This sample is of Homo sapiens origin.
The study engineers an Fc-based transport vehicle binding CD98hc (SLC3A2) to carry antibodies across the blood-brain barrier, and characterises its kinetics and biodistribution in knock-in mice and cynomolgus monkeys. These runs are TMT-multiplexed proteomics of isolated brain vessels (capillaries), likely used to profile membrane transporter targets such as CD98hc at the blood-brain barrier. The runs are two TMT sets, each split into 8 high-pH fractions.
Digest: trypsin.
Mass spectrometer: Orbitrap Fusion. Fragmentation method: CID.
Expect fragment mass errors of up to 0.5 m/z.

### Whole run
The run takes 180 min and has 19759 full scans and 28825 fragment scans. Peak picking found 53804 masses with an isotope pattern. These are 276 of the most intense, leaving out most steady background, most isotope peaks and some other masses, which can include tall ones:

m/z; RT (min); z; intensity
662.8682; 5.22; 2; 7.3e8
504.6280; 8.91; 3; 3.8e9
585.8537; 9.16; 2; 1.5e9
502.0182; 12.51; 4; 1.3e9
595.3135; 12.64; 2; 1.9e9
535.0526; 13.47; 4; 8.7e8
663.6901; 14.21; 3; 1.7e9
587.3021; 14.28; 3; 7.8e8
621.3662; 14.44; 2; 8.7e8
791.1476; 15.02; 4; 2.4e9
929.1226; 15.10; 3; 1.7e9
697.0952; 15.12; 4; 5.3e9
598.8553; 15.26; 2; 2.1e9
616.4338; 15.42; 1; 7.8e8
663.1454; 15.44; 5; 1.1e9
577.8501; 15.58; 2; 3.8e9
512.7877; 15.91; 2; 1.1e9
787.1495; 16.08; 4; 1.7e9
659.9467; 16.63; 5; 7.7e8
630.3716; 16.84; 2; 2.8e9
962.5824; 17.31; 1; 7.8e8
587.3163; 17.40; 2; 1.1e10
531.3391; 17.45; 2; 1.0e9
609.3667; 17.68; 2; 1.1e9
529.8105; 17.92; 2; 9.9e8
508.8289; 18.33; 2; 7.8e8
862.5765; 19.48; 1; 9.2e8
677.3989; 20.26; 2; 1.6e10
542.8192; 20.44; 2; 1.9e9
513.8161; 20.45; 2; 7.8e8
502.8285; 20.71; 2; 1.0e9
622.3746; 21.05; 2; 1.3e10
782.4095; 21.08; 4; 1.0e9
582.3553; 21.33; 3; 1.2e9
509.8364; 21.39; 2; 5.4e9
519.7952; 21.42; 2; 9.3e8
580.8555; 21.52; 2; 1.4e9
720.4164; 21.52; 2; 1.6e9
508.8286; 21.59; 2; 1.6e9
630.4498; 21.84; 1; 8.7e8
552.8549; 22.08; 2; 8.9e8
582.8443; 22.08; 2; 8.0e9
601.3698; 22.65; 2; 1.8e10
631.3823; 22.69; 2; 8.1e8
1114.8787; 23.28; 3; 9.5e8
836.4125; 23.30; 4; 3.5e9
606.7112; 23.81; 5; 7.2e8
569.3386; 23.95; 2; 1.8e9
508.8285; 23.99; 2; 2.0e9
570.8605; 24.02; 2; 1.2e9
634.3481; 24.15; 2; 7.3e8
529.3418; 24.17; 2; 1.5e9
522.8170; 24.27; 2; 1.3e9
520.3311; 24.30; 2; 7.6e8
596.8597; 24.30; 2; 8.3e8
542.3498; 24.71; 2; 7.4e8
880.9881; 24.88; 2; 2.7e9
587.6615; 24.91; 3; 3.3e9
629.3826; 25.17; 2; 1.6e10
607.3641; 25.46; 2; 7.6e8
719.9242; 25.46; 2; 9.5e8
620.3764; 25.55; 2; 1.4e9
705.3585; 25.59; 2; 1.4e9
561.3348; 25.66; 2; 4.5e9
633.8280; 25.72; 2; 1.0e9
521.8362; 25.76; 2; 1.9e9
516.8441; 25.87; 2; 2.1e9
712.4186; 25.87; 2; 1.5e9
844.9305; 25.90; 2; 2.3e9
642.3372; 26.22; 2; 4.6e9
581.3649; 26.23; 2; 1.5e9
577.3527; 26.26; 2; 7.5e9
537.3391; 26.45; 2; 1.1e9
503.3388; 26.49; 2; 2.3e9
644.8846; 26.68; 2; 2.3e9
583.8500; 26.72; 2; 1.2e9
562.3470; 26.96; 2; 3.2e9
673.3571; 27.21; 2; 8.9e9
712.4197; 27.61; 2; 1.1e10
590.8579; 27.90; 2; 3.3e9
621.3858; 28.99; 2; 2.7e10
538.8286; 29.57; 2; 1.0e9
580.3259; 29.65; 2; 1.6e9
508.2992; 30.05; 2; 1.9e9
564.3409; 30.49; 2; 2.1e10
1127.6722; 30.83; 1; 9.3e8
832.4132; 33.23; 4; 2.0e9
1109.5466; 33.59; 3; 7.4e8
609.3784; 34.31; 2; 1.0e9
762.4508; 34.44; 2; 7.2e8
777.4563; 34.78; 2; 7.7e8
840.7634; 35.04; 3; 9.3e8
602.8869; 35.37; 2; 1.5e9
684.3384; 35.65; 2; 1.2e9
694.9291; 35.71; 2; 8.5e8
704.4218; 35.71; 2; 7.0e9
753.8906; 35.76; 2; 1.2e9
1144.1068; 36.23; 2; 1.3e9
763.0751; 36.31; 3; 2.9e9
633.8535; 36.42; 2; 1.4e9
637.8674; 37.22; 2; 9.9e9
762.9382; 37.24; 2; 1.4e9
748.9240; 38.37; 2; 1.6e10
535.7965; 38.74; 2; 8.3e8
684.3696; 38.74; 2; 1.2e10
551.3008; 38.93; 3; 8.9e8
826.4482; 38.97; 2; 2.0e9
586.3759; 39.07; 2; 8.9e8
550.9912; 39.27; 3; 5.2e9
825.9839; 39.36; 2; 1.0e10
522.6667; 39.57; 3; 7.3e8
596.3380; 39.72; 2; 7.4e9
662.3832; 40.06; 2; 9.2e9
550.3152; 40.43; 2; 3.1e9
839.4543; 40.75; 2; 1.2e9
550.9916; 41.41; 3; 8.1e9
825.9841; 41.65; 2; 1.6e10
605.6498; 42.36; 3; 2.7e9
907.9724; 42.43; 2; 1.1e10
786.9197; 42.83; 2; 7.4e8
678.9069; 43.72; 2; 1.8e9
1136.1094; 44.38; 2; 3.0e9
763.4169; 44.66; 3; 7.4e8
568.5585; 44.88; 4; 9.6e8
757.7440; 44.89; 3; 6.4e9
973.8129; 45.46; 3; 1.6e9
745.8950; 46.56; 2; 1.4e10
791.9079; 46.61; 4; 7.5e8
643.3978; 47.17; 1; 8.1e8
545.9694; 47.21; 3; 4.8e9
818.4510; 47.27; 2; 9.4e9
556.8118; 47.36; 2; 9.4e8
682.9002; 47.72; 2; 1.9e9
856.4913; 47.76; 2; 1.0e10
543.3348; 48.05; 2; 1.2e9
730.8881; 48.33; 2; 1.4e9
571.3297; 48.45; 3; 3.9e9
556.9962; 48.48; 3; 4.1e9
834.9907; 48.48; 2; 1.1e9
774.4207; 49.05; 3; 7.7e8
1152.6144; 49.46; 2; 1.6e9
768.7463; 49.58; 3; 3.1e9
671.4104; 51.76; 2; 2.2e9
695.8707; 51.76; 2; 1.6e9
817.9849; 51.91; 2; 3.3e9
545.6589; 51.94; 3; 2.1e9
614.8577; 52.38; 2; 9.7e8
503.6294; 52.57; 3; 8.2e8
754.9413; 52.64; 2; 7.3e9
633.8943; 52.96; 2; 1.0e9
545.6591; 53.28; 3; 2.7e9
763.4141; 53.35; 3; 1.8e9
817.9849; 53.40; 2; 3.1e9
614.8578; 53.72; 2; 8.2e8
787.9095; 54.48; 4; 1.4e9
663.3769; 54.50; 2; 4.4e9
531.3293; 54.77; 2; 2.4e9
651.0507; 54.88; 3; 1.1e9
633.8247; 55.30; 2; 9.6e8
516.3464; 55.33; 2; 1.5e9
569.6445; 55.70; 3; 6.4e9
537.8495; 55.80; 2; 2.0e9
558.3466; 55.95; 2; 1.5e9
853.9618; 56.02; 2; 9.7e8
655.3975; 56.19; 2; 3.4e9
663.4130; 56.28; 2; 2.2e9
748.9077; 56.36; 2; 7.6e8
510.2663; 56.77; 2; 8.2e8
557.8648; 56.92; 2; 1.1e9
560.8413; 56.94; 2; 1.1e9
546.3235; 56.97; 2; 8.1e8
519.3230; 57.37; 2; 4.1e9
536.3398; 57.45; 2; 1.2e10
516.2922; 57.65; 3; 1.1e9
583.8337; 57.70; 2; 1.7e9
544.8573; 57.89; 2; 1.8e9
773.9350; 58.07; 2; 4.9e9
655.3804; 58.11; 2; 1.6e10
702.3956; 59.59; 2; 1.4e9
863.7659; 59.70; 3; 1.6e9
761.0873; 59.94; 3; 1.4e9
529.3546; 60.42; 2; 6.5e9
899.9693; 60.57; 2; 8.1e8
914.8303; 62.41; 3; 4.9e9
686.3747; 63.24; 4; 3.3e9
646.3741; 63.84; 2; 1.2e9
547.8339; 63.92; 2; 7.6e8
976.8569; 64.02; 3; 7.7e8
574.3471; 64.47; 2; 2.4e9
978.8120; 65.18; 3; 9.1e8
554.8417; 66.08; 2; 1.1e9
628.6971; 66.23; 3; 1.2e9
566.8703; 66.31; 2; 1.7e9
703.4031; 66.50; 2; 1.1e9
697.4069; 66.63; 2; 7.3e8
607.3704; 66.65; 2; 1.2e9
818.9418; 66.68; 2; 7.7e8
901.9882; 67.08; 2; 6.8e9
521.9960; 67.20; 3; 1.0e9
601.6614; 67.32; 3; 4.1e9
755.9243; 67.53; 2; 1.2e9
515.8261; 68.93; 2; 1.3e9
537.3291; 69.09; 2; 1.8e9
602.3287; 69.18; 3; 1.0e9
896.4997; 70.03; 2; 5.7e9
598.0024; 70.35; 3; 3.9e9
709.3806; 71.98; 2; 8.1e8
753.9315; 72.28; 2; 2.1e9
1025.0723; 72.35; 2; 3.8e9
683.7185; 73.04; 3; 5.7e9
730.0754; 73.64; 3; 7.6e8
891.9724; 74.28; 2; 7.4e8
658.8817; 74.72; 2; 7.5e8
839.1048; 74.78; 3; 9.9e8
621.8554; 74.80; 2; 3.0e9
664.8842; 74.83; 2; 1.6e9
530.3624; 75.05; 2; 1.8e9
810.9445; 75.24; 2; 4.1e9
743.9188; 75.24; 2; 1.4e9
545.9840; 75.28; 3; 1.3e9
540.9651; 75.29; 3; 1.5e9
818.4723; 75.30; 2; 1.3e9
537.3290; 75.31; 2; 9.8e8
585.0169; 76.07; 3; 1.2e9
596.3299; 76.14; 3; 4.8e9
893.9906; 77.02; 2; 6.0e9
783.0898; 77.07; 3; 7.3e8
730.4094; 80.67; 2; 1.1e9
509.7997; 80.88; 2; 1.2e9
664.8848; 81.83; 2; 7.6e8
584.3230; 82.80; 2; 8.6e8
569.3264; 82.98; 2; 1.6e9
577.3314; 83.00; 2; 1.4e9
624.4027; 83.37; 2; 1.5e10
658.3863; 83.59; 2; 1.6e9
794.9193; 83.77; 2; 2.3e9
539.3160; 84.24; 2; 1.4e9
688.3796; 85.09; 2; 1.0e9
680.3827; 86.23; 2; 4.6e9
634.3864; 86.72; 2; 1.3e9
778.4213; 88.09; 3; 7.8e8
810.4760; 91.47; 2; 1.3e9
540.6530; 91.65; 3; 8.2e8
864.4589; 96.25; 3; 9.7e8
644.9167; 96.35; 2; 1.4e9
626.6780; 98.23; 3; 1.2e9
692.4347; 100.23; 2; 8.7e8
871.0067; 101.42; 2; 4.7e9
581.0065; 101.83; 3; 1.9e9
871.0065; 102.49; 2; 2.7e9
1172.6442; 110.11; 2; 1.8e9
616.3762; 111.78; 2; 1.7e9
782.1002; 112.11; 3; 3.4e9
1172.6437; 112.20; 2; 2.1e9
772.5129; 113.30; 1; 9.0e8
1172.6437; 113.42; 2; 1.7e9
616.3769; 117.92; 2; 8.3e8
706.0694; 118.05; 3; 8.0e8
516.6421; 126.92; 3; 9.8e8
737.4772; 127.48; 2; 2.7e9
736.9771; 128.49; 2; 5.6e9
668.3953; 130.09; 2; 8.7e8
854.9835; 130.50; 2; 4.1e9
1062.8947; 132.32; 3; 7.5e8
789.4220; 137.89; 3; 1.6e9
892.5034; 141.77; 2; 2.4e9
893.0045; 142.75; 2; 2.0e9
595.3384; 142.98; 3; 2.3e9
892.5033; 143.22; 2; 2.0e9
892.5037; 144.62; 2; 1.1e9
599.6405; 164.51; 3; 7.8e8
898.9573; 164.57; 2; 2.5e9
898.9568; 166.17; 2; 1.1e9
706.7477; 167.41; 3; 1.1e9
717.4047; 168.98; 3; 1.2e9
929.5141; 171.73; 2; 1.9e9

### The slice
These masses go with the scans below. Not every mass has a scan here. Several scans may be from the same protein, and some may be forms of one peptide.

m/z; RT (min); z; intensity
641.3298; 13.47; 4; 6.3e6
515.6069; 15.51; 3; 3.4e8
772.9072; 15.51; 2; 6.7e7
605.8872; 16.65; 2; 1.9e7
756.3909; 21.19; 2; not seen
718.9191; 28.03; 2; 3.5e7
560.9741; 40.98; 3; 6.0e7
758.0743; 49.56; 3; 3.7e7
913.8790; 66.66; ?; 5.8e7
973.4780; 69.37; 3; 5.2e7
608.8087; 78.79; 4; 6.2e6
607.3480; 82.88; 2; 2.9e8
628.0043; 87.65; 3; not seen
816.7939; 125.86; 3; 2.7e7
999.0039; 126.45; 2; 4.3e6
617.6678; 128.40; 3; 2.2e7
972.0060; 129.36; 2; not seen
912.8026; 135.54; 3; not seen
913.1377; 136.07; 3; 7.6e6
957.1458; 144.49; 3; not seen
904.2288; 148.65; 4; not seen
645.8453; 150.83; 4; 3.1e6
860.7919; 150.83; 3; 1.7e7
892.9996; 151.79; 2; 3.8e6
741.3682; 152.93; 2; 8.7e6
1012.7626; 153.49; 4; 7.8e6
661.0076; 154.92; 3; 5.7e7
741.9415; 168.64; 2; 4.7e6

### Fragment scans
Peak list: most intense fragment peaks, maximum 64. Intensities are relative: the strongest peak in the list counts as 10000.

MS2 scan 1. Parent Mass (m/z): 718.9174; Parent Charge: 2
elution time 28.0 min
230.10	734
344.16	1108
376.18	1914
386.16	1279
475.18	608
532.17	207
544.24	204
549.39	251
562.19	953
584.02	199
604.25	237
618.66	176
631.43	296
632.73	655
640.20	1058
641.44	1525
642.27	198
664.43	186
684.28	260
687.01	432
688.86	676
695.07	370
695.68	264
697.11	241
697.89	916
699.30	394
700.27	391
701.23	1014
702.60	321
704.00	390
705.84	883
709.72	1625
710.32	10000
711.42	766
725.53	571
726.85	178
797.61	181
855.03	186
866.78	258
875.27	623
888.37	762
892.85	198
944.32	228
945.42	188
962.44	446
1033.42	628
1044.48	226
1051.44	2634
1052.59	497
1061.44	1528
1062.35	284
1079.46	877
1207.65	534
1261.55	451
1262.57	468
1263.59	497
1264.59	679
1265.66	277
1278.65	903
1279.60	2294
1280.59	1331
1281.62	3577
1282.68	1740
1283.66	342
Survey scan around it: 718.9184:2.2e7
Peaks accounted for:
- y1, 376.18
- y2, 475.18
- y3, 562.19
- y5, 888.37
- y6, 1051.44
- b1, 386.16
- b4, 875.27
- b5, 962.44
- b6, 1061.44
- y3-H2O, 544.24
- b2-NH3, 532.17
- b5-H2O, 944.32
- b6-NH3, 1044.48
- a3, 684.28
- prec-H2O 2+, 709.72
- y6 isotope, 1052.59
- b6 isotope, 1062.35
Candidate peptides:
  [TMT6plex]-RYYYSVK[TMT6plex] [99%]
From: Laminin subunit alpha-2 (LAMA2, P24043)

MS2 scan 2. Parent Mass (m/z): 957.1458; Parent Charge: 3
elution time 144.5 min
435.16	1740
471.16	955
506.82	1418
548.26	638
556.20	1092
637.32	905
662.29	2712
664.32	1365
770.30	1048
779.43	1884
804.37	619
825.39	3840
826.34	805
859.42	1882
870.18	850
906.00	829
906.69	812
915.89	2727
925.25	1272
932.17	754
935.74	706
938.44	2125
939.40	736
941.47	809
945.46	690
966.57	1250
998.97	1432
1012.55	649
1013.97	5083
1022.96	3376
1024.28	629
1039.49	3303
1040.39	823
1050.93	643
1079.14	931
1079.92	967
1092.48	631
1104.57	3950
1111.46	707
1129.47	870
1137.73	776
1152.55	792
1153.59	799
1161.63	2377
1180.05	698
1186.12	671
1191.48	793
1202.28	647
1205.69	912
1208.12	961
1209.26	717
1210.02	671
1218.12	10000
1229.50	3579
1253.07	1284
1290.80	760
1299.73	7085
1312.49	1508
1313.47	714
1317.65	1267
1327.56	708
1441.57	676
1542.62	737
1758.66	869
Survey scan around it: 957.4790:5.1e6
Peaks accounted for:
- y3, 435.16
- y4, 548.26
- y5, 662.29
- y6, 825.39
- y7, 938.44
- y8, 1039.49
- y9, 1152.55
- y10, 1312.49
- y11, 1441.57
- y12, 1542.62
- y14, 1758.66
- b4, 804.37
- b5, 941.47
- b5 2+, 471.16
- b6, 1012.55
- b6 2+, 506.82
- b7, 1111.46
- b7 2+, 556.20
- b9, 1327.56
- b9 2+, 664.32
- b11 2+, 779.43
- b12 2+, 859.42
- b13 2+, 915.89
- b14 2+, 966.57
- b15 2+, 1022.96
- b16 2+, 1104.57
- b17 2+, 1161.63
- b18 2+, 1218.12
- b19 2+, 1299.73
- b11-H2O 2+, 770.30
- b15-H2O 2+, 1013.97
- b19-H2O 2+, 1290.80
- y6 isotope, 826.34
- y7 isotope, 939.40
- y8 isotope, 1040.39
- y10 isotope, 1313.47
Candidate peptides:
  [TMT6plex]-PWQYHAVTDTEC[Carbamidomethyl]LTLYNIYPR [99%]
From: Laminin subunit alpha-2 (LAMA2, P24043)

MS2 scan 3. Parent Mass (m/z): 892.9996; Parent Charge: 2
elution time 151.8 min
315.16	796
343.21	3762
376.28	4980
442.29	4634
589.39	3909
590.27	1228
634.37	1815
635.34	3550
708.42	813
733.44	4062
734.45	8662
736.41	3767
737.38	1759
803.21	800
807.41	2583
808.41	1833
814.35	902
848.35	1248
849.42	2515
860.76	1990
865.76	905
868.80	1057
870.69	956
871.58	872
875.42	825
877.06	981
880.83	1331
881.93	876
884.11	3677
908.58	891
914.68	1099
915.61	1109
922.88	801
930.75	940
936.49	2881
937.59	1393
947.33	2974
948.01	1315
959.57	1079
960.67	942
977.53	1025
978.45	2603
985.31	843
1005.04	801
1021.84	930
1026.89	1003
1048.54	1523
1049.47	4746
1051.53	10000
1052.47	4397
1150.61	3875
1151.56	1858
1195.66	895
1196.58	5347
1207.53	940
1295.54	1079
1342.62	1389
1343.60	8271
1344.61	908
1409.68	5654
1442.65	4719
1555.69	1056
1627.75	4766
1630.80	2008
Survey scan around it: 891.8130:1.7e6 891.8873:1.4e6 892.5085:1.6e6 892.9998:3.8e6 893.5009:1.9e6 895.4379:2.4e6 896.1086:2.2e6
Peaks accounted for:
- y1, 376.28
- y4, 634.37
- y5, 733.44
- y6, 848.35
- y7, 977.53
- y8, 1048.54
- y9, 1195.66
- y10, 1342.62
- b1, 343.21
- b2, 442.29
- b3, 589.39
- b4, 736.41
- b5, 807.41
- b6, 936.49
- b7, 1051.53
- b8, 1150.61
- b9, 1207.53
- a1, 315.16
- a4, 708.42
- b3 isotope, 590.27
- b4 isotope, 737.38
- b6 isotope, 937.59
- b7 isotope, 1052.47
- b8 isotope, 1151.56
Candidate peptides:
  [TMT6plex]-LVFFAEDVGSNK[TMT6plex] isolated at M+1 [90%]
  [TMT6plex]-LPHMVEWWTK[TMT6plex] [5%]
From: Amyloid-beta precursor protein (APP, P05067)

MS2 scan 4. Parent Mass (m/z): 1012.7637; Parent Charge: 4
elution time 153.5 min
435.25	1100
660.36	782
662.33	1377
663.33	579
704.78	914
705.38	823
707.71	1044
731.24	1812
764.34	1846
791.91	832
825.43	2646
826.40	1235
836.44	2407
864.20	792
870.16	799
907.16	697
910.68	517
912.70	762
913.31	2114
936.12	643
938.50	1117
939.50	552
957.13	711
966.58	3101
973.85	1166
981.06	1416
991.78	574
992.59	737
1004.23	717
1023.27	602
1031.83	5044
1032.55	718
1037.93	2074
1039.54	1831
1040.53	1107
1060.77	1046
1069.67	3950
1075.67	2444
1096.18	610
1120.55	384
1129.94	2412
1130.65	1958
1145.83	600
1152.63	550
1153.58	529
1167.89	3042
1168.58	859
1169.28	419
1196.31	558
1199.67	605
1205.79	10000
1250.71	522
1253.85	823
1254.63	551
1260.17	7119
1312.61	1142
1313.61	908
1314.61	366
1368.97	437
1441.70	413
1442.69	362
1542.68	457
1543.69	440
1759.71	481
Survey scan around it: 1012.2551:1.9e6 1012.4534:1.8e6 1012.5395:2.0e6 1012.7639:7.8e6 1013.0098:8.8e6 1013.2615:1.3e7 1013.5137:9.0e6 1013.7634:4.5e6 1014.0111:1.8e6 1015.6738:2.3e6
Relative to scan 2, this peptide measures about 1178.61 Da heavier. The peaks in common include that scan's y5, y6, y7, y8, y9, y10, y11 and y12. Shifted by that mass, divided by the ion's charge: scan 2's b5 2+ to 1060.77 (b13 2+ here), b6 2+ to 1096.18 (b14 2+ here), b7 2+ to 1145.83 (b15 2+ here), b9 2+ to 1253.85 (b17 2+ here), b11 2+ to 1368.97 (b19 2+ here).
Peaks accounted for:
- y3, 435.25
- y5, 662.33
- y6, 825.43
- y7, 938.50
- y8, 1039.54
- y9, 1152.63
- y10, 1312.61
- y11, 1441.70
- y12, 1542.68
- y26 3+, 1168.58
- b4, 660.36
- b8 2+, 704.78
- b11 2+, 910.68
- b13 2+, 1060.77
- b14 2+, 1096.18
- b14 3+, 731.24
- b15 2+, 1145.83
- b15 3+, 764.34
- b16 2+, 1196.31
- b17 2+, 1253.85
- b17 3+, 836.44
- b19 2+, 1368.97
- b20 3+, 966.58
- b25 3+, 1167.89
- b22-H2O 3+ or b22-NH3 3+, 1031.83
- y5 isotope, 663.33
- y6 isotope, 826.40
- y7 isotope, 939.50
- y8 isotope, 1040.53
- y10 isotope, 1313.61
- y11 isotope, 1442.69
- y12 isotope, 1543.69
Candidate peptides:
  [TMT6plex]-SLDDVEYK[TMT6plex]PWQYHAVTDTEC[Carbamidomethyl]LTLYNIYPR [99%]
From: Laminin subunit alpha-2 (LAMA2, P24043)

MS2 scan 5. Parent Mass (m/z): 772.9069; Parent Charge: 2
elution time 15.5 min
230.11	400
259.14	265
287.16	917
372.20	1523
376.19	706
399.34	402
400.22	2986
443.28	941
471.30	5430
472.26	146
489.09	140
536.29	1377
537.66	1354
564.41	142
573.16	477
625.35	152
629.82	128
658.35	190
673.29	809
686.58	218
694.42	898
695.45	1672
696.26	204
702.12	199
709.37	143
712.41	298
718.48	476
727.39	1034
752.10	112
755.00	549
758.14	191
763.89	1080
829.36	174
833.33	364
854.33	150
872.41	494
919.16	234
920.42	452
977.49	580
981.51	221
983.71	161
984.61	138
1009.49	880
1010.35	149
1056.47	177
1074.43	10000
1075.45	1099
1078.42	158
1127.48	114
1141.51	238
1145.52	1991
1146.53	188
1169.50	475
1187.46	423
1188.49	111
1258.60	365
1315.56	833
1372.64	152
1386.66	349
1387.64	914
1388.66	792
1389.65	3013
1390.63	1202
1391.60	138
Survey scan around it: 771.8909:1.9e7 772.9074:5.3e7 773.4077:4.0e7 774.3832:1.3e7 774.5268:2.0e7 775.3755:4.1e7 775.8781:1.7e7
Peaks accounted for:
- y1, 376.19
- y2, 536.29
- y3, 673.29
- y4, 833.33
- y5, 920.42
- y6, 977.49
- y7, 1074.43
- y7 2+, 537.66
- y8, 1145.52
- y8 2+, 573.16
- y9, 1258.60
- b1, 287.16
- b2, 400.22
- b3, 471.30
- b5, 625.35
- b6, 712.41
- b7, 872.41
- b8, 1009.49
- b9, 1169.50
- y7-H2O, 1056.47
- b6-H2O, 694.42
- a1, 259.14
- a2, 372.20
- a3, 443.28
- a8, 981.51
- a9, 1141.51
- prec-H2O 2+, 763.89
- b3 isotope, 472.26
- b8 isotope, 1010.35
- y7 isotope, 1075.45
- y8 isotope, 1146.53
Candidate peptides:
  [TMT6plex]-GLAPGSC[Carbamidomethyl]HC[Carbamidomethyl]K[TMT6plex] [99%]
From: Laminin subunit alpha-2 (LAMA2, P24043)

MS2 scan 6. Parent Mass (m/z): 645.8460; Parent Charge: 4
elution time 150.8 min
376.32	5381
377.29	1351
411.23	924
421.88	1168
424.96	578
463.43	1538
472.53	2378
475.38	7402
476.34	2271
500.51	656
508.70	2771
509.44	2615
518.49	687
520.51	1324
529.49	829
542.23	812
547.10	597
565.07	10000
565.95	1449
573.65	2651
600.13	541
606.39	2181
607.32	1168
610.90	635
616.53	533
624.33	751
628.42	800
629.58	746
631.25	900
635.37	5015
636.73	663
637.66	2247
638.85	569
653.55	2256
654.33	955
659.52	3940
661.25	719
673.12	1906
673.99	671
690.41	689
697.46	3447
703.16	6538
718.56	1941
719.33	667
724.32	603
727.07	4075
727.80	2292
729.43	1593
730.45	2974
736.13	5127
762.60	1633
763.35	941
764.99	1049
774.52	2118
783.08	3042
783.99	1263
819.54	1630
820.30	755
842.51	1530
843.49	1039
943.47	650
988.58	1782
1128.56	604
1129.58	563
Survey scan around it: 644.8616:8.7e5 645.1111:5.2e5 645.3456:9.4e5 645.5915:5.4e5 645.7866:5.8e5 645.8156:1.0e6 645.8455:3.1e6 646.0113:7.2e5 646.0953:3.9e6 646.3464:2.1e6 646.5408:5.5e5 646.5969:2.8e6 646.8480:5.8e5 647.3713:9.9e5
Peaks accounted for:
- y1, 376.32
- y2, 475.38
- y3, 606.39
- y5 2+, 424.96
- y10 2+, 727.07
- y11 2+, 762.60
- y12 2+, 819.54
- b5, 729.43
- b6, 842.51
- b7, 943.47
- b9 2+, 565.07
- b12 2+, 783.08
- b3 or b8 2+, 529.49
- y1 isotope, 377.29
- y2 isotope, 476.34
- b6 isotope, 843.49
Candidate peptides:
  [TMT6plex]-LSVAEITNAC[Carbamidomethyl]FEPANQMVK[TMT6plex] [99%]
From: Tubulin alpha-1B chain (TUBA1B, P68363) (or a close relative)

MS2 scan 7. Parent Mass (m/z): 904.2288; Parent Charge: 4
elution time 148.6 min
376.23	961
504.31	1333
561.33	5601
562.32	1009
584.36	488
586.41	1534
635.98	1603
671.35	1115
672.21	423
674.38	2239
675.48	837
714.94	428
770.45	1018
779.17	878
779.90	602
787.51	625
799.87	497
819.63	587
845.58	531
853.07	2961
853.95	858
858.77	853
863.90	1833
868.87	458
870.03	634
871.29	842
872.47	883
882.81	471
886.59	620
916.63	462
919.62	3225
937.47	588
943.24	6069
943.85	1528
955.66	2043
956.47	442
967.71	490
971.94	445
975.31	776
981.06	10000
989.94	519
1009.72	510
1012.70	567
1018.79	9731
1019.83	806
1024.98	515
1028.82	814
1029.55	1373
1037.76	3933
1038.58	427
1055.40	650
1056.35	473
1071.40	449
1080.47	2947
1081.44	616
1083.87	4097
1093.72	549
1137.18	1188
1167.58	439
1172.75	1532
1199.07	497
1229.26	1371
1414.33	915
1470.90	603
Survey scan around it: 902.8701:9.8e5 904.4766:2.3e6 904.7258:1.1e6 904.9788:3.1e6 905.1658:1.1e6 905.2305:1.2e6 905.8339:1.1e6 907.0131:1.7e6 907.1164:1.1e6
Peaks accounted for:
- y1, 376.23
- y2, 504.31
- y3, 561.33
- y4, 674.38
- y5, 787.51
- y6, 858.77
- y17 2+, 955.66
- y19 2+, 1093.72
- y20 2+, 1137.18
- y21 2+, 1172.75
- b9 2+, 635.98
- b10 2+, 671.35
- b11 2+, 714.94
- b13 2+, 853.07
- b20 2+, 1229.26
- b25 2+, 1414.33
- b25 3+, 943.24
- b26 2+, 1470.90
- b26 3+, 981.06
- b27 3+, 1018.79
- b28 3+, 1037.76
- b8 2+ or y15 3+, 586.41
- y5-NH3 or b12-H2O 2+, 770.45
- y13 2+ or b12 2+, 779.17
- b24 3+ or y25 3+, 919.62
- b17 2+ or y18 2+, 1029.55
- y3 isotope, 562.32
- y4 isotope, 675.48
Candidate peptides:
  [TMT6plex]-ETFHDIAQVASEFPGAQHYVGGNAALIGQK[TMT6plex] [99%]
From: ADP-dependent glucokinase (ADPGK, Q9BRR6)

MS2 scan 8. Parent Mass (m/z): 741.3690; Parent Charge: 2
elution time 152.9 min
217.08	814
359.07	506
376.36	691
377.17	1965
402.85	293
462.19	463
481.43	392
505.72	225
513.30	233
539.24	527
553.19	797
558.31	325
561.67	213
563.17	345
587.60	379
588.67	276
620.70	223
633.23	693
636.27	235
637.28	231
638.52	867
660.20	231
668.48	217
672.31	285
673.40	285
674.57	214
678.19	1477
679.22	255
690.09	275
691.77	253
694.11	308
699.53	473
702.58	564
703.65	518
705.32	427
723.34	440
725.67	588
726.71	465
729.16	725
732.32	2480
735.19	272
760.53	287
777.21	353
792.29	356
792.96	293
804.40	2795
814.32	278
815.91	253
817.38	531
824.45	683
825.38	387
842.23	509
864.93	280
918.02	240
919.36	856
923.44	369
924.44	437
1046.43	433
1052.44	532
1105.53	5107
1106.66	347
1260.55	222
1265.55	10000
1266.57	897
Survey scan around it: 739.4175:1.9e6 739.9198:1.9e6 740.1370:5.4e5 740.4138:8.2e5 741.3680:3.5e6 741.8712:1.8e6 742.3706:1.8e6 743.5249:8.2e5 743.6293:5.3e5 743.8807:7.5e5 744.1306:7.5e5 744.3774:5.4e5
Peaks accounted for:
- y2, 217.08
- y3, 377.17
- y4, 563.17
- y5, 678.19
- y6, 777.21
- y7, 924.44
- y8, 1052.44
- b3, 558.31
- b4, 705.32
- b5, 804.40
- b6, 919.36
- b7, 1105.53
- b8, 1265.55
- y3-H2O, 359.07
- y5-H2O, 660.20
- prec-H2O 2+, 732.32
- y5 isotope, 679.22
- b7 isotope, 1106.66
- b8 isotope, 1266.57
Candidate peptides:
  [TMT6plex]-SIQFVDWC[Carbamidomethyl]PT [99%]
From: Tubulin alpha-1B chain (TUBA1B, P68363) (or a close relative)

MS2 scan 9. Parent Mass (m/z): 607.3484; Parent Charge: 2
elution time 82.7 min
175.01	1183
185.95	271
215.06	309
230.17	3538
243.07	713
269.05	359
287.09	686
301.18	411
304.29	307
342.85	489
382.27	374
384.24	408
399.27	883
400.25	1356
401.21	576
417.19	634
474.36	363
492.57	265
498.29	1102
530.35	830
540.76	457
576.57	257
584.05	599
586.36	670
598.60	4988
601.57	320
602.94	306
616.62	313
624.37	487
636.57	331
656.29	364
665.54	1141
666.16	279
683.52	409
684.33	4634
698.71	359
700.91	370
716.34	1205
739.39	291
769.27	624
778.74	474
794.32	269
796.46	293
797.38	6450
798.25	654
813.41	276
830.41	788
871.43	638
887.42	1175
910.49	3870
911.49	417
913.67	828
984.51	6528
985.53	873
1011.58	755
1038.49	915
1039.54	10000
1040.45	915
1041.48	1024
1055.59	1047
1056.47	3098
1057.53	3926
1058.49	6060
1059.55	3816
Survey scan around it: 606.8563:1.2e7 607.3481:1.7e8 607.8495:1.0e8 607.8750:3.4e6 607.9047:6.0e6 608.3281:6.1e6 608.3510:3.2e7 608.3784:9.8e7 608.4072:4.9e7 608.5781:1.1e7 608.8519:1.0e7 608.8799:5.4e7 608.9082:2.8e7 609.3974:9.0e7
Peaks accounted for:
- y1, 175.01
- y3, 417.19
- y4, 530.35
- y5, 716.34
- y6, 830.41
- y7, 887.42
- b2, 384.24
- b3, 498.29
- b4, 684.33
- b5, 797.38
- b6, 910.49
- b7, 1039.54
- y2-NH3, 287.09
- y3-H2O, 399.27
- y3-NH3, 400.25
- y6-NH3, 813.41
- a4, 656.29
- a7, 1011.58
- prec-H2O 2+, 598.60
- b5 isotope, 798.25
- b6 isotope, 911.49
- b7 isotope, 1040.45
Candidate peptides:
  [TMT6plex]-PGNWILER [99%]
From: Laminin subunit alpha-2 (LAMA2, P24043) (or a close relative)

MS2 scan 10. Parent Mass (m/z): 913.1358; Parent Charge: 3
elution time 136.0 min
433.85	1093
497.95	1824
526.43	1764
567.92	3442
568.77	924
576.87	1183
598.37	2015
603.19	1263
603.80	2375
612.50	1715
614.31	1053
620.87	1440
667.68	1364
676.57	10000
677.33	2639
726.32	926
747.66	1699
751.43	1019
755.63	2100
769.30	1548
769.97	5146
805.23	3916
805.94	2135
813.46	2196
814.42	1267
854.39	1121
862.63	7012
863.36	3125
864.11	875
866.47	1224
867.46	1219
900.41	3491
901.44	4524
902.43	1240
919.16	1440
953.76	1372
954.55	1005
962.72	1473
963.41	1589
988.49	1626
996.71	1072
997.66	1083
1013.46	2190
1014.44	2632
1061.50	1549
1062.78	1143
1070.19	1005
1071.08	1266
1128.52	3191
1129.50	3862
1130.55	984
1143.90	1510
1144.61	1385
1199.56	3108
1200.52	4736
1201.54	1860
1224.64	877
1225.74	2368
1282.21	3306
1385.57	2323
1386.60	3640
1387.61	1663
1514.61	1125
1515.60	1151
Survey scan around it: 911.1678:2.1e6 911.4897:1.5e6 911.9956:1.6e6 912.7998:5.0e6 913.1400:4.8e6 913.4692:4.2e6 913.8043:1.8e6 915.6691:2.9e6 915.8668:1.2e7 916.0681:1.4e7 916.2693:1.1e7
Peaks accounted for:
- y4, 598.37
- y7, 901.44
- y8, 1014.44
- y9, 1129.50
- y10, 1200.52
- y11, 1386.60
- y12, 1514.61
- y18 2+, 1062.78
- b4, 614.31
- b5, 751.43
- b6, 866.47
- b6 2+, 433.85
- b7 2+, 497.95
- b8 2+, 526.43
- b9 2+, 576.87
- b10 2+, 612.50
- b11 2+, 676.57
- b12 2+, 769.30
- b13 2+, 805.23
- b14 2+, 862.63
- b15 2+, 919.16
- b16 2+, 962.72
- b19 2+, 1143.90
- b20 2+, 1225.74
- b21 2+, 1282.21
- y15-H2O 2+, 863.36
- b18-H2O 2+, 1061.50
- y7 isotope, 902.43
- y9 isotope, 1130.55
- y10 isotope, 1201.54
- y11 isotope, 1387.61
- y12 isotope, 1515.60
Candidate peptides:
  [TMT6plex]-AVTLHDQGTAQWADLSSQ[Deamidated]FYLR [40%]
  [TMT6plex]-AVTLHDQGTAQWADLSSQFYLR isolated at M+1 [30%]
  [TMT6plex]-AVTLHDQGTAQ[Deamidated]WADLSSQFYLR [15%]
From: Ubiquitin-like modifier-activating enzyme 1 (UBA1, P22314)

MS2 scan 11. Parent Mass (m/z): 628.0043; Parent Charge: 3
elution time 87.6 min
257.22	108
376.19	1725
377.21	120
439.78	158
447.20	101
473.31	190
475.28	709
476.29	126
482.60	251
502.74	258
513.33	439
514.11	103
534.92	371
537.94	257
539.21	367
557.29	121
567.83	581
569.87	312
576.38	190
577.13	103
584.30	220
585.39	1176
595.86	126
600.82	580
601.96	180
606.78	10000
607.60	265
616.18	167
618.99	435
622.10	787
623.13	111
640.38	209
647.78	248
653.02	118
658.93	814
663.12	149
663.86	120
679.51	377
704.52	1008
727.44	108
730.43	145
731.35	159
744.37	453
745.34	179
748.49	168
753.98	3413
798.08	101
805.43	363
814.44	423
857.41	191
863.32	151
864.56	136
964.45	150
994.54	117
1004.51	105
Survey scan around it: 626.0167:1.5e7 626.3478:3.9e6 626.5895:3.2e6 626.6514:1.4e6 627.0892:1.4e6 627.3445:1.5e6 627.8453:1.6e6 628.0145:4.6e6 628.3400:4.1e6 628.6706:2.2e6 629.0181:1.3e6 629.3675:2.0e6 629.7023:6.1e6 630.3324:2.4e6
Peaks accounted for:
- y1, 376.19
- y3, 584.30
- y7 2+, 569.87
- b5, 744.37
- b7 2+, 502.74
- b11 2+, 753.98
- prec-H2O 3+, 622.10
- y1 isotope, 377.21
- b5 isotope, 745.34
Candidate peptides:
  [TMT6plex]-TLNADLM[Oxidation]M[Oxidation]FAHK[TMT6plex] [99%]
From: Laminin subunit alpha-2 (LAMA2, P24043)

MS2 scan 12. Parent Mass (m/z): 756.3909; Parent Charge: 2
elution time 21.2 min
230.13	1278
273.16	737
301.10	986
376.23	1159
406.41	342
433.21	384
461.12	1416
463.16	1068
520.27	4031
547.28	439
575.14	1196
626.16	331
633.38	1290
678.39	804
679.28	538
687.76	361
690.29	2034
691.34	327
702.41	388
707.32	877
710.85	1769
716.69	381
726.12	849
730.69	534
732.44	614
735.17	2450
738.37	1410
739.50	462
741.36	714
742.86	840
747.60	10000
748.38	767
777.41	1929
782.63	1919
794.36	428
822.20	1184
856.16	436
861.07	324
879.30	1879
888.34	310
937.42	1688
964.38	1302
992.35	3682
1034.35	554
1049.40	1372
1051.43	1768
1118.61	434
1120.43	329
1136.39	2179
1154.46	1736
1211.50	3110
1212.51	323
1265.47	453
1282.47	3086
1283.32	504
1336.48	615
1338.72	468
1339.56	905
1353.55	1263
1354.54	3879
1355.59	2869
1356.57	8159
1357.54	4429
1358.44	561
Peaks accounted for:
- y1, 376.23
- y2, 463.16
- y3, 520.27
- y4, 633.38
- y5, 690.29
- y6, 777.41
- y7, 937.42
- y8, 1051.43
- y9, 1211.50
- b1, 301.10
- b2, 461.12
- b3, 575.14
- b4, 735.17
- b5, 822.20
- b6, 879.30
- b7, 992.35
- b8, 1049.40
- b9, 1136.39
- y8-NH3, 1034.35
- a1, 273.16
- a2, 433.21
- a3, 547.28
- a4, 707.32
- a5, 794.36
- a7, 964.38
- prec-H2O 2+, 747.60
- y5 isotope, 691.34
- y9 isotope, 1212.51
Candidate peptides:
  [TMT6plex]-AC[Carbamidomethyl]NC[Carbamidomethyl]SGLGSK[TMT6plex] [99%]
From: Laminin subunit alpha-2 (LAMA2, P24043)

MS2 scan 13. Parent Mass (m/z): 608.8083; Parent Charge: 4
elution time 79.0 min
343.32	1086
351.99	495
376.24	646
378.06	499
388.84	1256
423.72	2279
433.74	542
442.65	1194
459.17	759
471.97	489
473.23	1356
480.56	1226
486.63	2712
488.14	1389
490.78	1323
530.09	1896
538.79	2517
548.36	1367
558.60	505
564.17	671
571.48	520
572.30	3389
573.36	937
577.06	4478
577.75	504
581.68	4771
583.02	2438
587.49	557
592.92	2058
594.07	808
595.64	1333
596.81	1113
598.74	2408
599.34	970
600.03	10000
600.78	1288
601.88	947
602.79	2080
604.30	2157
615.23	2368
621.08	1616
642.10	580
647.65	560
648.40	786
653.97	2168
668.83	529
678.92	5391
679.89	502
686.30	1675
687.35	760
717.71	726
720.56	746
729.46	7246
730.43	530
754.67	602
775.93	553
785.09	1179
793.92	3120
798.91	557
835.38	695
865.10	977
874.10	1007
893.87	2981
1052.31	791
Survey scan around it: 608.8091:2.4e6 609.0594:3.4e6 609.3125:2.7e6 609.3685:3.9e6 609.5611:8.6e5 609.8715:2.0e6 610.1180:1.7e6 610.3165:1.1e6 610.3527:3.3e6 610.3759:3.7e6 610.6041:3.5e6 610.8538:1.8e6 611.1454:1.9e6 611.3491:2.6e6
Peaks accounted for:
- y1, 376.24
- y2, 473.23
- y4 2+, 388.84
- y6 2+, 490.78
- y7 2+, 548.36
- y8 2+, 598.74
- y9 2+, 678.92
- y10 2+, 729.46
- y10 3+, 486.63
- y11 2+, 793.92
- y12 2+, 874.10
- y12 3+, 583.02
- y13 3+, 621.08
- b3, 459.17
- b4, 572.30
- b5, 686.30
- b8 2+, 538.79
- b11-H2O 2+, 717.71
- prec-H2O 4+, 604.30
- b4 isotope, 573.36
- b5 isotope, 687.35
Candidate peptides:
  [TMT6plex]-TAGINC[Carbamidomethyl]ETC[Carbamidomethyl]TDGFFRPK[TMT6plex] [99%]
From: Laminin subunit alpha-2 (LAMA2, P24043)

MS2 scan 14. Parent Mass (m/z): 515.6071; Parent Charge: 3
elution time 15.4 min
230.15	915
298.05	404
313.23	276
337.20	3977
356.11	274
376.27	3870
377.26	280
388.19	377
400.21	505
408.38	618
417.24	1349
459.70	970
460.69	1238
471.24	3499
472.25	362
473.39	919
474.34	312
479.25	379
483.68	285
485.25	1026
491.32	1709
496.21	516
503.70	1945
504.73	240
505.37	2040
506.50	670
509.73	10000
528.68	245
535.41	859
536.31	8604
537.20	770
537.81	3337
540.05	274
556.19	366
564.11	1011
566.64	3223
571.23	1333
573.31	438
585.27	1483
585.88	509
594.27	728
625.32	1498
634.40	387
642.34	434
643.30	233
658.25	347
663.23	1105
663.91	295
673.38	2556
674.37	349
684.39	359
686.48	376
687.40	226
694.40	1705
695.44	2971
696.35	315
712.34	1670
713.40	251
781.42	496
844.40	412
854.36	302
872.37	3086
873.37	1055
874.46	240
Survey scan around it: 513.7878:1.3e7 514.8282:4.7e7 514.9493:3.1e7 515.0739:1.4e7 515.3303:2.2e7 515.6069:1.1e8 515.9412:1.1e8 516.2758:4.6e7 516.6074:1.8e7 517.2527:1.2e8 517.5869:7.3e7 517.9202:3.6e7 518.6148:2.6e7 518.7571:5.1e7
The same neutral mass as scan 5, in a different charge state and at about the same time. The peaks in common include scan 5's b5, b6, b7, y1, y2, y3, y7 2+ and y8 2+.
Peaks accounted for:
- y1, 376.27
- y2, 536.31
- y3, 673.38
- y3 2+, 337.20
- y4 2+, 417.24
- y5 2+, 460.69
- y7 2+, 537.81
- y8 2+, 573.31
- b2, 400.21
- b3, 471.24
- b5, 625.32
- b5 2+, 313.23
- b6, 712.34
- b7, 872.37
- b8 2+, 505.37
- b9 2+, 585.27
- b6-H2O, 694.40
- b7-H2O, 854.36
- prec-H2O 3+, 509.73
- y1 isotope, 377.26
- b3 isotope, 472.25
- y2 isotope, 537.20
- y3 isotope, 674.37
- b6 isotope, 713.40
- b7 isotope, 873.37
Candidate peptides:
  [TMT6plex]-GLAPGSC[Carbamidomethyl]HC[Carbamidomethyl]K[TMT6plex] [99%]
From: Laminin subunit alpha-2 (LAMA2, P24043)

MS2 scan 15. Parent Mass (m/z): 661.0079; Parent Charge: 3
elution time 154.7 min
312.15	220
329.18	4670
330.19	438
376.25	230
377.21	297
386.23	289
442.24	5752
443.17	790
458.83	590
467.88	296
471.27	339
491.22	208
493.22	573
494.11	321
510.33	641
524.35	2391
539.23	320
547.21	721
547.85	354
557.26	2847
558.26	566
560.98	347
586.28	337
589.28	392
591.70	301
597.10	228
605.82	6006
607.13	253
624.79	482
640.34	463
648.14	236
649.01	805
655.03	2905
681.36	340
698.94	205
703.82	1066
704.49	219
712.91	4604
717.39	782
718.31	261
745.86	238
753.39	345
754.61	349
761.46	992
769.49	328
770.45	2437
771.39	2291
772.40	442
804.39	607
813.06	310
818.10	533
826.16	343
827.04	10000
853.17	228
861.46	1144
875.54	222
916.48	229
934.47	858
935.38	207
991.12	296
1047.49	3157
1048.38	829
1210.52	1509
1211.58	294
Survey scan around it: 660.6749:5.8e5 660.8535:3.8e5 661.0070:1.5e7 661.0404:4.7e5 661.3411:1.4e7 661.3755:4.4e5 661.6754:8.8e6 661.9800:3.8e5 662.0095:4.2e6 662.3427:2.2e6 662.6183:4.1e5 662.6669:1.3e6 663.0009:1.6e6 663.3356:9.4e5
Peaks accounted for:
- y3, 329.18
- y4, 442.24
- y5, 557.26
- y7 2+, 386.23
- y8, 934.47
- y8 2+, 467.88
- y9 2+, 560.98
- y10 2+, 589.28
- b2, 471.27
- b3, 586.28
- b4, 717.39
- b5, 804.39
- b6, 861.46
- b7, 1047.49
- b7 2+, 524.35
- b8, 1210.52
- b8 2+, 605.82
- b10 2+, 712.91
- b11 2+, 770.45
- b12 2+, 827.04
- b13 2+, 875.54
- y3-NH3, 312.15
- y5-H2O, 539.23
- y6-H2O, 640.34
- y7-H2O, 753.39
- y8-H2O, 916.48
- b10-H2O 2+, 703.82
- b11-H2O 2+, 761.46
- prec-H2O 3+, 655.03
- y4 isotope, 443.17
- b4 isotope, 718.31
- y8 isotope, 935.38
- b7 isotope, 1048.38
- b8 isotope, 1211.58
Candidate peptides:
  [TMT6plex]-IQDMSGWYLTDLPGR [99%]
From: Laminin subunit alpha-2 (LAMA2, P24043)

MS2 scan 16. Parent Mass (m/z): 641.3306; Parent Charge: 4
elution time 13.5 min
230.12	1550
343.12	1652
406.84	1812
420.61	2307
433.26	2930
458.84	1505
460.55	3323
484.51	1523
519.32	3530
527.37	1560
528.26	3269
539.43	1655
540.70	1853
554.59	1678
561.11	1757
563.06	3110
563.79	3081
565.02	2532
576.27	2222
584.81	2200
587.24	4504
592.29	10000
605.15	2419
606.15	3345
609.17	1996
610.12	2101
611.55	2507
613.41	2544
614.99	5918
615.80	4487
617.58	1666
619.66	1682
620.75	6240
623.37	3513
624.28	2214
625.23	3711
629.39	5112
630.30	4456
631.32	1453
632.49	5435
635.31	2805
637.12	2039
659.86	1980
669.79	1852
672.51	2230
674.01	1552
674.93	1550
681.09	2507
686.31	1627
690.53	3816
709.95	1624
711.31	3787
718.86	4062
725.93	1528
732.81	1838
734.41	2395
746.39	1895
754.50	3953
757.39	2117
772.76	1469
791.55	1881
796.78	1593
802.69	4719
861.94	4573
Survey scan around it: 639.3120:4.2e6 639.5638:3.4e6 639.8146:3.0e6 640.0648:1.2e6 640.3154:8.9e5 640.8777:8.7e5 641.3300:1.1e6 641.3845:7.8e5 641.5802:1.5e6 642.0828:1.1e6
Peaks accounted for: no ion series assigned
Candidate peptides: no confident match

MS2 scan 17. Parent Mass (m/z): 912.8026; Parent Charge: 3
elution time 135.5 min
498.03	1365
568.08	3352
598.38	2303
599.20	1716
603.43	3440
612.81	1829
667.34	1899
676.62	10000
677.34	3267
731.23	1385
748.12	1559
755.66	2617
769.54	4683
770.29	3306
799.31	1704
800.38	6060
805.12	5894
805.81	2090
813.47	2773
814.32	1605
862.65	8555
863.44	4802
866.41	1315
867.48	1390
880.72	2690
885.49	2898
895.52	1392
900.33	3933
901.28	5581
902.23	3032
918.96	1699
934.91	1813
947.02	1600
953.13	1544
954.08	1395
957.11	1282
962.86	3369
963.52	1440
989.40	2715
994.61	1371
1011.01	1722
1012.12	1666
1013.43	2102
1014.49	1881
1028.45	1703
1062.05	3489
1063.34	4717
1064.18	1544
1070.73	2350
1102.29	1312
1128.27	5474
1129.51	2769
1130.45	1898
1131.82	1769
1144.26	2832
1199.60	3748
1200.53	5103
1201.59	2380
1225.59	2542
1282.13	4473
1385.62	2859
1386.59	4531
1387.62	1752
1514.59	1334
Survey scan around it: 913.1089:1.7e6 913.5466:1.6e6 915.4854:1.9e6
Peaks accounted for:
- y4, 598.38
- y6, 813.47
- y7, 900.33
- y8, 1013.43
- y9, 1128.27
- y10, 1199.60
- y11, 1385.62
- y18 2+, 1062.05
- b6, 866.41
- b7, 994.61
- b7 2+, 498.03
- b11 2+, 676.62
- b12 2+, 769.54
- b13 2+, 805.12
- b14 2+, 862.65
- b15 2+, 918.96
- b16 2+, 962.86
- b20 2+, 1225.59
- b21 2+, 1282.13
- b11-H2O 2+, 667.34
- y6 isotope, 814.32
Candidate peptides:
  [TMT6plex]-AVTLHDQGTAQWADLSSQFYLR [99%]
From: Ubiquitin-like modifier-activating enzyme 1 (UBA1, P22314)

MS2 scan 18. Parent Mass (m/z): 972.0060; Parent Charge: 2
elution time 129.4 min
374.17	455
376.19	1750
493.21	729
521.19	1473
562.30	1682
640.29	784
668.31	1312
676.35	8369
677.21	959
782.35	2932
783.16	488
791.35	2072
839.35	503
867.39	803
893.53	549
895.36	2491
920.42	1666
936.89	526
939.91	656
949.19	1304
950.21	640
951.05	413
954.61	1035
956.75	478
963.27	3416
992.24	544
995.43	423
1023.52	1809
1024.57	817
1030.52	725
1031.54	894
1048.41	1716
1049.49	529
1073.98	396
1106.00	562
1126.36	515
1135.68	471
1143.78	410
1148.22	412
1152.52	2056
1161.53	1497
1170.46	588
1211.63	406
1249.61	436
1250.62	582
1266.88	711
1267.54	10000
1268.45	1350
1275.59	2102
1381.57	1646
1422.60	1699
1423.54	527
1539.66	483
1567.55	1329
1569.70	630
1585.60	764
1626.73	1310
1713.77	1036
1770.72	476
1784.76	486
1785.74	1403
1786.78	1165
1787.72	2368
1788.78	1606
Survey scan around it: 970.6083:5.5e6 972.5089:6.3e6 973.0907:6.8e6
Peaks accounted for:
- y1, 376.19
- y2, 562.30
- y3, 676.35
- y4, 791.35
- y5, 920.42
- y6, 1048.41
- y7, 1161.53
- y8, 1275.59
- y9, 1422.60
- y10, 1569.70
- y11, 1626.73
- b2, 374.17
- b3, 521.19
- b4, 668.31
- b5, 782.35
- b6, 895.36
- b7, 1023.52
- b8, 1152.52
- b9, 1267.54
- b10, 1381.57
- b11, 1567.55
- y6-H2O, 1030.52
- b9-H2O, 1249.61
- b9-NH3, 1250.62
- a3, 493.21
- a4, 640.29
- a6, 867.39
- a7, 995.43
- a11, 1539.66
- prec-H2O 2+, 963.27
- y3 isotope, 677.21
- b5 isotope, 783.16
- b7 isotope, 1024.57
- y6 isotope, 1049.49
- b9 isotope, 1268.45
- y9 isotope, 1423.54
Candidate peptides:
  [TMT6plex]-SGFFNLQEDNWK[TMT6plex] [99%]
From: Laminin subunit alpha-2 (LAMA2, P24043)

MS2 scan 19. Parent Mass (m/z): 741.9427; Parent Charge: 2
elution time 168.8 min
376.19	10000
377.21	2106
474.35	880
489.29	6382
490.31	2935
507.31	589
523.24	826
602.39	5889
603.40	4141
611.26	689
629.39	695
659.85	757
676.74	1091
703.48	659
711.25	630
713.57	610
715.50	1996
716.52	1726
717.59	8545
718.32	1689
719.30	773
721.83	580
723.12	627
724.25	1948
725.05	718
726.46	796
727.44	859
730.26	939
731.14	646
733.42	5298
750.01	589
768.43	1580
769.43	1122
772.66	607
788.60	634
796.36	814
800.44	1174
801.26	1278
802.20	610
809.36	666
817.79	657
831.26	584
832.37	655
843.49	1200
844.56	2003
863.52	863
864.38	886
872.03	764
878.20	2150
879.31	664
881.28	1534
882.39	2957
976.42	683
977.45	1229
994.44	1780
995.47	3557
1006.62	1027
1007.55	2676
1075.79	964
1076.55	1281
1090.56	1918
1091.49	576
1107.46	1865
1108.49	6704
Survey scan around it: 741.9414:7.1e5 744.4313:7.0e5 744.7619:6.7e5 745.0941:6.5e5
Peaks accounted for:
- y1, 376.19
- y2, 489.29
- y3, 602.39
- y4, 715.50
- y5, 843.49
- y6, 1006.62
- b6, 768.43
- b7, 881.28
- b8, 994.44
- b9, 1107.46
- b7-NH3, 864.38
- b8-H2O, 976.42
- b8-NH3, 977.45
- b9-NH3, 1090.56
- y1 isotope, 377.21
- b9-NH3 isotope, 1091.49
Candidate peptides:
  FDTIYQILLK[TMT6plex] [99%]
From: E3 ubiquitin/ISG15 ligase TRIM25 (TRIM25, Q14258)

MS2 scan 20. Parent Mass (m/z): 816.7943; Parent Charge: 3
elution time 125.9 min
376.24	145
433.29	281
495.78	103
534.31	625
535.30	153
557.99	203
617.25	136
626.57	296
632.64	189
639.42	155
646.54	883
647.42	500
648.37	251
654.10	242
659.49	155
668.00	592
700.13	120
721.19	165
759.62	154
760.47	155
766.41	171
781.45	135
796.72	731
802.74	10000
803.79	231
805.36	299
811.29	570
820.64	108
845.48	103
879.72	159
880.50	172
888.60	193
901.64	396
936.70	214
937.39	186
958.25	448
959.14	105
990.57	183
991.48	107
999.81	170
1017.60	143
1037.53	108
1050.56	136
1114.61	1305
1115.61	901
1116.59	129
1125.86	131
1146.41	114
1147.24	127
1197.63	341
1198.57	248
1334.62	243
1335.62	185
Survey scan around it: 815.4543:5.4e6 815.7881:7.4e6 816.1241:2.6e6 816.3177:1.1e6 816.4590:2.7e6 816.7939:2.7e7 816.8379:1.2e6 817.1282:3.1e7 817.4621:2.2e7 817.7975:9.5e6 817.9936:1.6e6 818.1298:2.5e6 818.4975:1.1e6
Peaks accounted for:
- y2, 433.29
- y3, 534.31
- y8, 1114.61
- y8 2+, 557.99
- y9 2+, 626.57
- y14 3+, 654.10
- b8, 1197.63
- b9, 1334.62
- b9 2+, 668.00
- b13 2+, 901.64
- b14 2+, 958.25
- y3 isotope, 535.30
- y8 isotope, 1115.61
- b8 isotope, 1198.57
- b9 isotope, 1335.62
Candidate peptides:
  [TMT6plex]-TGTYR[Deamidated]QLFHPEQLITGK[TMT6plex] [50%]
  [TMT6plex]-TGTYRQ[Deamidated]LFHPEQLITGK[TMT6plex] [45%]
From: Tubulin alpha-1B chain (TUBA1B, P68363) (or a close relative)

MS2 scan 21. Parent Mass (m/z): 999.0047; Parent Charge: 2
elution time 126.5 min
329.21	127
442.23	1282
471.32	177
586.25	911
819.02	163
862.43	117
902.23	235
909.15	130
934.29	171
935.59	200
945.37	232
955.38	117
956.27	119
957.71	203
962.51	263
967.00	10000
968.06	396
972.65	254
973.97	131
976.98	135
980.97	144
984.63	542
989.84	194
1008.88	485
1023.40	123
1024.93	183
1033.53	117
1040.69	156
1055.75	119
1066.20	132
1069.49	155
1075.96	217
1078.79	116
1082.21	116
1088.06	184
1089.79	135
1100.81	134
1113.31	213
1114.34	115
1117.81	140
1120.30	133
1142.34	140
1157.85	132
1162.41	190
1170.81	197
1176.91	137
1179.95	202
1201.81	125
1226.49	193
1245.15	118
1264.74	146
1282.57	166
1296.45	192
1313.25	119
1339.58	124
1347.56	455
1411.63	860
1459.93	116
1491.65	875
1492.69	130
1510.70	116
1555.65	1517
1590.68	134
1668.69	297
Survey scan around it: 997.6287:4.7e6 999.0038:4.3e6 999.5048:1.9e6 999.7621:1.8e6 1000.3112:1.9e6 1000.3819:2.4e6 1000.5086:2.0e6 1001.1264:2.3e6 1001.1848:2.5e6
Peaks accounted for:
- y4, 442.23
- y12, 1411.63
- b3, 586.25
- b11, 1555.65
- b12, 1668.69
Candidate peptides:
  [TMT6plex]-IQDM[Oxidation]SGWYLTDLPGR [99%]
From: Laminin subunit alpha-2 (LAMA2, P24043)

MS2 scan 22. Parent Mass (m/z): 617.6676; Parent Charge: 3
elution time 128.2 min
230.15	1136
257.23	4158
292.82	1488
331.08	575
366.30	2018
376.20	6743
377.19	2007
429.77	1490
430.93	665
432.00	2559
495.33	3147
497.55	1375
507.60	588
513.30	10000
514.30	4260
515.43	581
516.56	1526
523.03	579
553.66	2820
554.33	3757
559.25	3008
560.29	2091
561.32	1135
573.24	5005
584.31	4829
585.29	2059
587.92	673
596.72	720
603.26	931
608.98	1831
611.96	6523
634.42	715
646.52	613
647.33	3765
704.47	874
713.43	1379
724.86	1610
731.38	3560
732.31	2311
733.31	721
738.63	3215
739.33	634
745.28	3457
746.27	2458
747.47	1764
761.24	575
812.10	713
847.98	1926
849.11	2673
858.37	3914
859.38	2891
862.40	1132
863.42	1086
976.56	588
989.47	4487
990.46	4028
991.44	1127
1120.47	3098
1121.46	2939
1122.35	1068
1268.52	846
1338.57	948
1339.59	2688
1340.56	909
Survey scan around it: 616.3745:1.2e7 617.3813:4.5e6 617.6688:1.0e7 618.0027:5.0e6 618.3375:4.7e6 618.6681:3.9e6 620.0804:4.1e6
Compared with scan 11, the neutral mass is about 31.01 Da lighter. Recurring here: scan 11's y1 and y3. Moved by the same mass, divided by the ion's charge: that scan's b11 2+ to 738.63.
Peaks accounted for:
- y1, 376.20
- y2, 513.30
- y2 2+, 257.23
- y3, 584.31
- y3 2+, 292.82
- y4, 731.38
- y4 2+, 366.30
- y5, 862.40
- y6 2+, 497.55
- y7 2+, 553.66
- y9 2+, 647.33
- y10 2+, 704.47
- y11 2+, 761.24
- y11 3+, 507.60
- b1, 331.08
- b3, 559.25
- b5, 745.28
- b6, 858.37
- b6 2+, 429.77
- b7, 989.47
- b7 2+, 495.33
- b8, 1120.47
- b9 2+, 634.42
- b10, 1338.57
- b11 2+, 738.63
- y4-H2O, 713.43
- y1 isotope, 377.19
- y2 isotope, 514.30
- y3 isotope, 585.29
Candidate peptides:
  [TMT6plex]-TLN[Deamidated]ADLMMFAHK[TMT6plex] [95%]
From: Laminin subunit alpha-2 (LAMA2, P24043)

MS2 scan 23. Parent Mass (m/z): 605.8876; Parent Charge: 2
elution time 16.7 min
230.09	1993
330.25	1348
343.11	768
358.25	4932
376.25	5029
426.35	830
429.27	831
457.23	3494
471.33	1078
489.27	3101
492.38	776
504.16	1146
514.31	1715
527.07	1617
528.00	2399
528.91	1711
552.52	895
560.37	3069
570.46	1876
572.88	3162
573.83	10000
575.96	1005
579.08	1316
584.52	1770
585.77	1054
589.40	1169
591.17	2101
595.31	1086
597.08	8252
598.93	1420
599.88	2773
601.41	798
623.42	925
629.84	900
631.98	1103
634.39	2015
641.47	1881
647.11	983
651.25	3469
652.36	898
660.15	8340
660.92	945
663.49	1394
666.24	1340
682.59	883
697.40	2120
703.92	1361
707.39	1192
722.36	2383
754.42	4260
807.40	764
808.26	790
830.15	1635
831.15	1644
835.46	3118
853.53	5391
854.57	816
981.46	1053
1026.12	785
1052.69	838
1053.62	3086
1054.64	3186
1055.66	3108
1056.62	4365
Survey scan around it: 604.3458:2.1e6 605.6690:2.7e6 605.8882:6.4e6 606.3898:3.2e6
Peaks accounted for:
- y1, 376.25
- y2, 489.27
- y3, 560.37
- y4, 697.40
- y5, 754.42
- y6, 853.53
- b2, 457.23
- b3, 514.31
- b4, 651.25
- b5, 722.36
- b6, 835.46
- y2-H2O, 471.33
- b4-NH3, 634.39
- a1, 330.25
- a2, 429.27
- a6, 807.40
- b1 or y1-H2O, 358.25
- prec-H2O 2+, 597.08
- b4 isotope, 652.36
- y6 isotope, 854.57
Candidate peptides:
  [TMT6plex]-QVGHALK[TMT6plex] [99%]
From: Protein Wnt-4 (WNT4, P56705)

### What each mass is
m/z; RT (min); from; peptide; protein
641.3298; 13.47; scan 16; not assigned; -
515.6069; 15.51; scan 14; [TMT6plex]-GLAPGSC[Carbamidomethyl]HC[Carbamidomethyl]K[TMT6plex]; LAMA2
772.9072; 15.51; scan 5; [TMT6plex]-GLAPGSC[Carbamidomethyl]HC[Carbamidomethyl]K[TMT6plex]; LAMA2
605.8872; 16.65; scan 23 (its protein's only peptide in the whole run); [TMT6plex]-QVGHALK[TMT6plex]; WNT4 (rests on one peptide)
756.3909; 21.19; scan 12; [TMT6plex]-AC[Carbamidomethyl]NC[Carbamidomethyl]SGLGSK[TMT6plex]; LAMA2
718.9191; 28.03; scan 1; [TMT6plex]-RYYYSVK[TMT6plex]; LAMA2
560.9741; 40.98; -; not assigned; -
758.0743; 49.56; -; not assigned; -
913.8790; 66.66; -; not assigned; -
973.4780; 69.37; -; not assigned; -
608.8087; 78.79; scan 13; [TMT6plex]-TAGINC[Carbamidomethyl]ETC[Carbamidomethyl]TDGFFRPK[TMT6plex]; LAMA2
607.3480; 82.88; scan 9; [TMT6plex]-PGNWILER; LAMA2 (or a close relative)
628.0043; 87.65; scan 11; [TMT6plex]-TLNADLM[Oxidation]M[Oxidation]FAHK[TMT6plex]; LAMA2
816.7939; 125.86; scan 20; [TMT6plex]-TGTYR[Deamidated]QLFHPEQLITGK[TMT6plex] (site uncertain); TUBA1B (or a close relative)
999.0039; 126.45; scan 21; [TMT6plex]-IQDM[Oxidation]SGWYLTDLPGR; LAMA2
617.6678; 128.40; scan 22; [TMT6plex]-TLN[Deamidated]ADLMMFAHK[TMT6plex]; LAMA2
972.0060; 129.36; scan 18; [TMT6plex]-SGFFNLQEDNWK[TMT6plex]; LAMA2
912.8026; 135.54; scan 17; [TMT6plex]-AVTLHDQGTAQWADLSSQFYLR; UBA1
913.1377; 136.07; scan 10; [TMT6plex]-AVTLHDQGTAQWADLSSQ[Deamidated]FYLR (modification uncertain); UBA1
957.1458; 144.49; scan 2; [TMT6plex]-PWQYHAVTDTEC[Carbamidomethyl]LTLYNIYPR; LAMA2
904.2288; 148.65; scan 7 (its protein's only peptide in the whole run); [TMT6plex]-ETFHDIAQVASEFPGAQHYVGGNAALIGQK[TMT6plex]; ADPGK (rests on one peptide)
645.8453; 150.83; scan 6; [TMT6plex]-LSVAEITNAC[Carbamidomethyl]FEPANQMVK[TMT6plex]; TUBA1B (or a close relative)
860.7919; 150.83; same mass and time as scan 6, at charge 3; [TMT6plex]-LSVAEITNAC[Carbamidomethyl]FEPANQMVK[TMT6plex]; TUBA1B (or a close relative)
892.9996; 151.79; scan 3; [TMT6plex]-LVFFAEDVGSNK[TMT6plex] isolated at M+1; APP
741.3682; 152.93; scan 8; [TMT6plex]-SIQFVDWC[Carbamidomethyl]PT; TUBA1B (or a close relative)
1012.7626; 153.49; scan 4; [TMT6plex]-SLDDVEYK[TMT6plex]PWQYHAVTDTEC[Carbamidomethyl]LTLYNIYPR; LAMA2
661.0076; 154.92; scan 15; [TMT6plex]-IQDMSGWYLTDLPGR; LAMA2
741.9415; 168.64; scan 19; FDTIYQILLK[TMT6plex]; TRIM25

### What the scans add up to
- Scans 1, 2, 4, 5, 9, 11, 12, 13, 14, 15, 18, 21 and 22: 10 peptides of Laminin subunit alpha-2 (LAMA2, P24043). These scans cover residues 149-185, 250-261, 273-279, 385-401, 436-445, 468-477, 502-513 and 537-551 of its 3122 residues. 1 of the peptides could also come from a close relative.
- Scans 6, 8 and 20: 3 peptides of Tubulin alpha-1B chain (TUBA1B, P68363). These scans cover residues 80-96, 286-304 and 340-349 of its 451 residues. Each could also come from a close relative.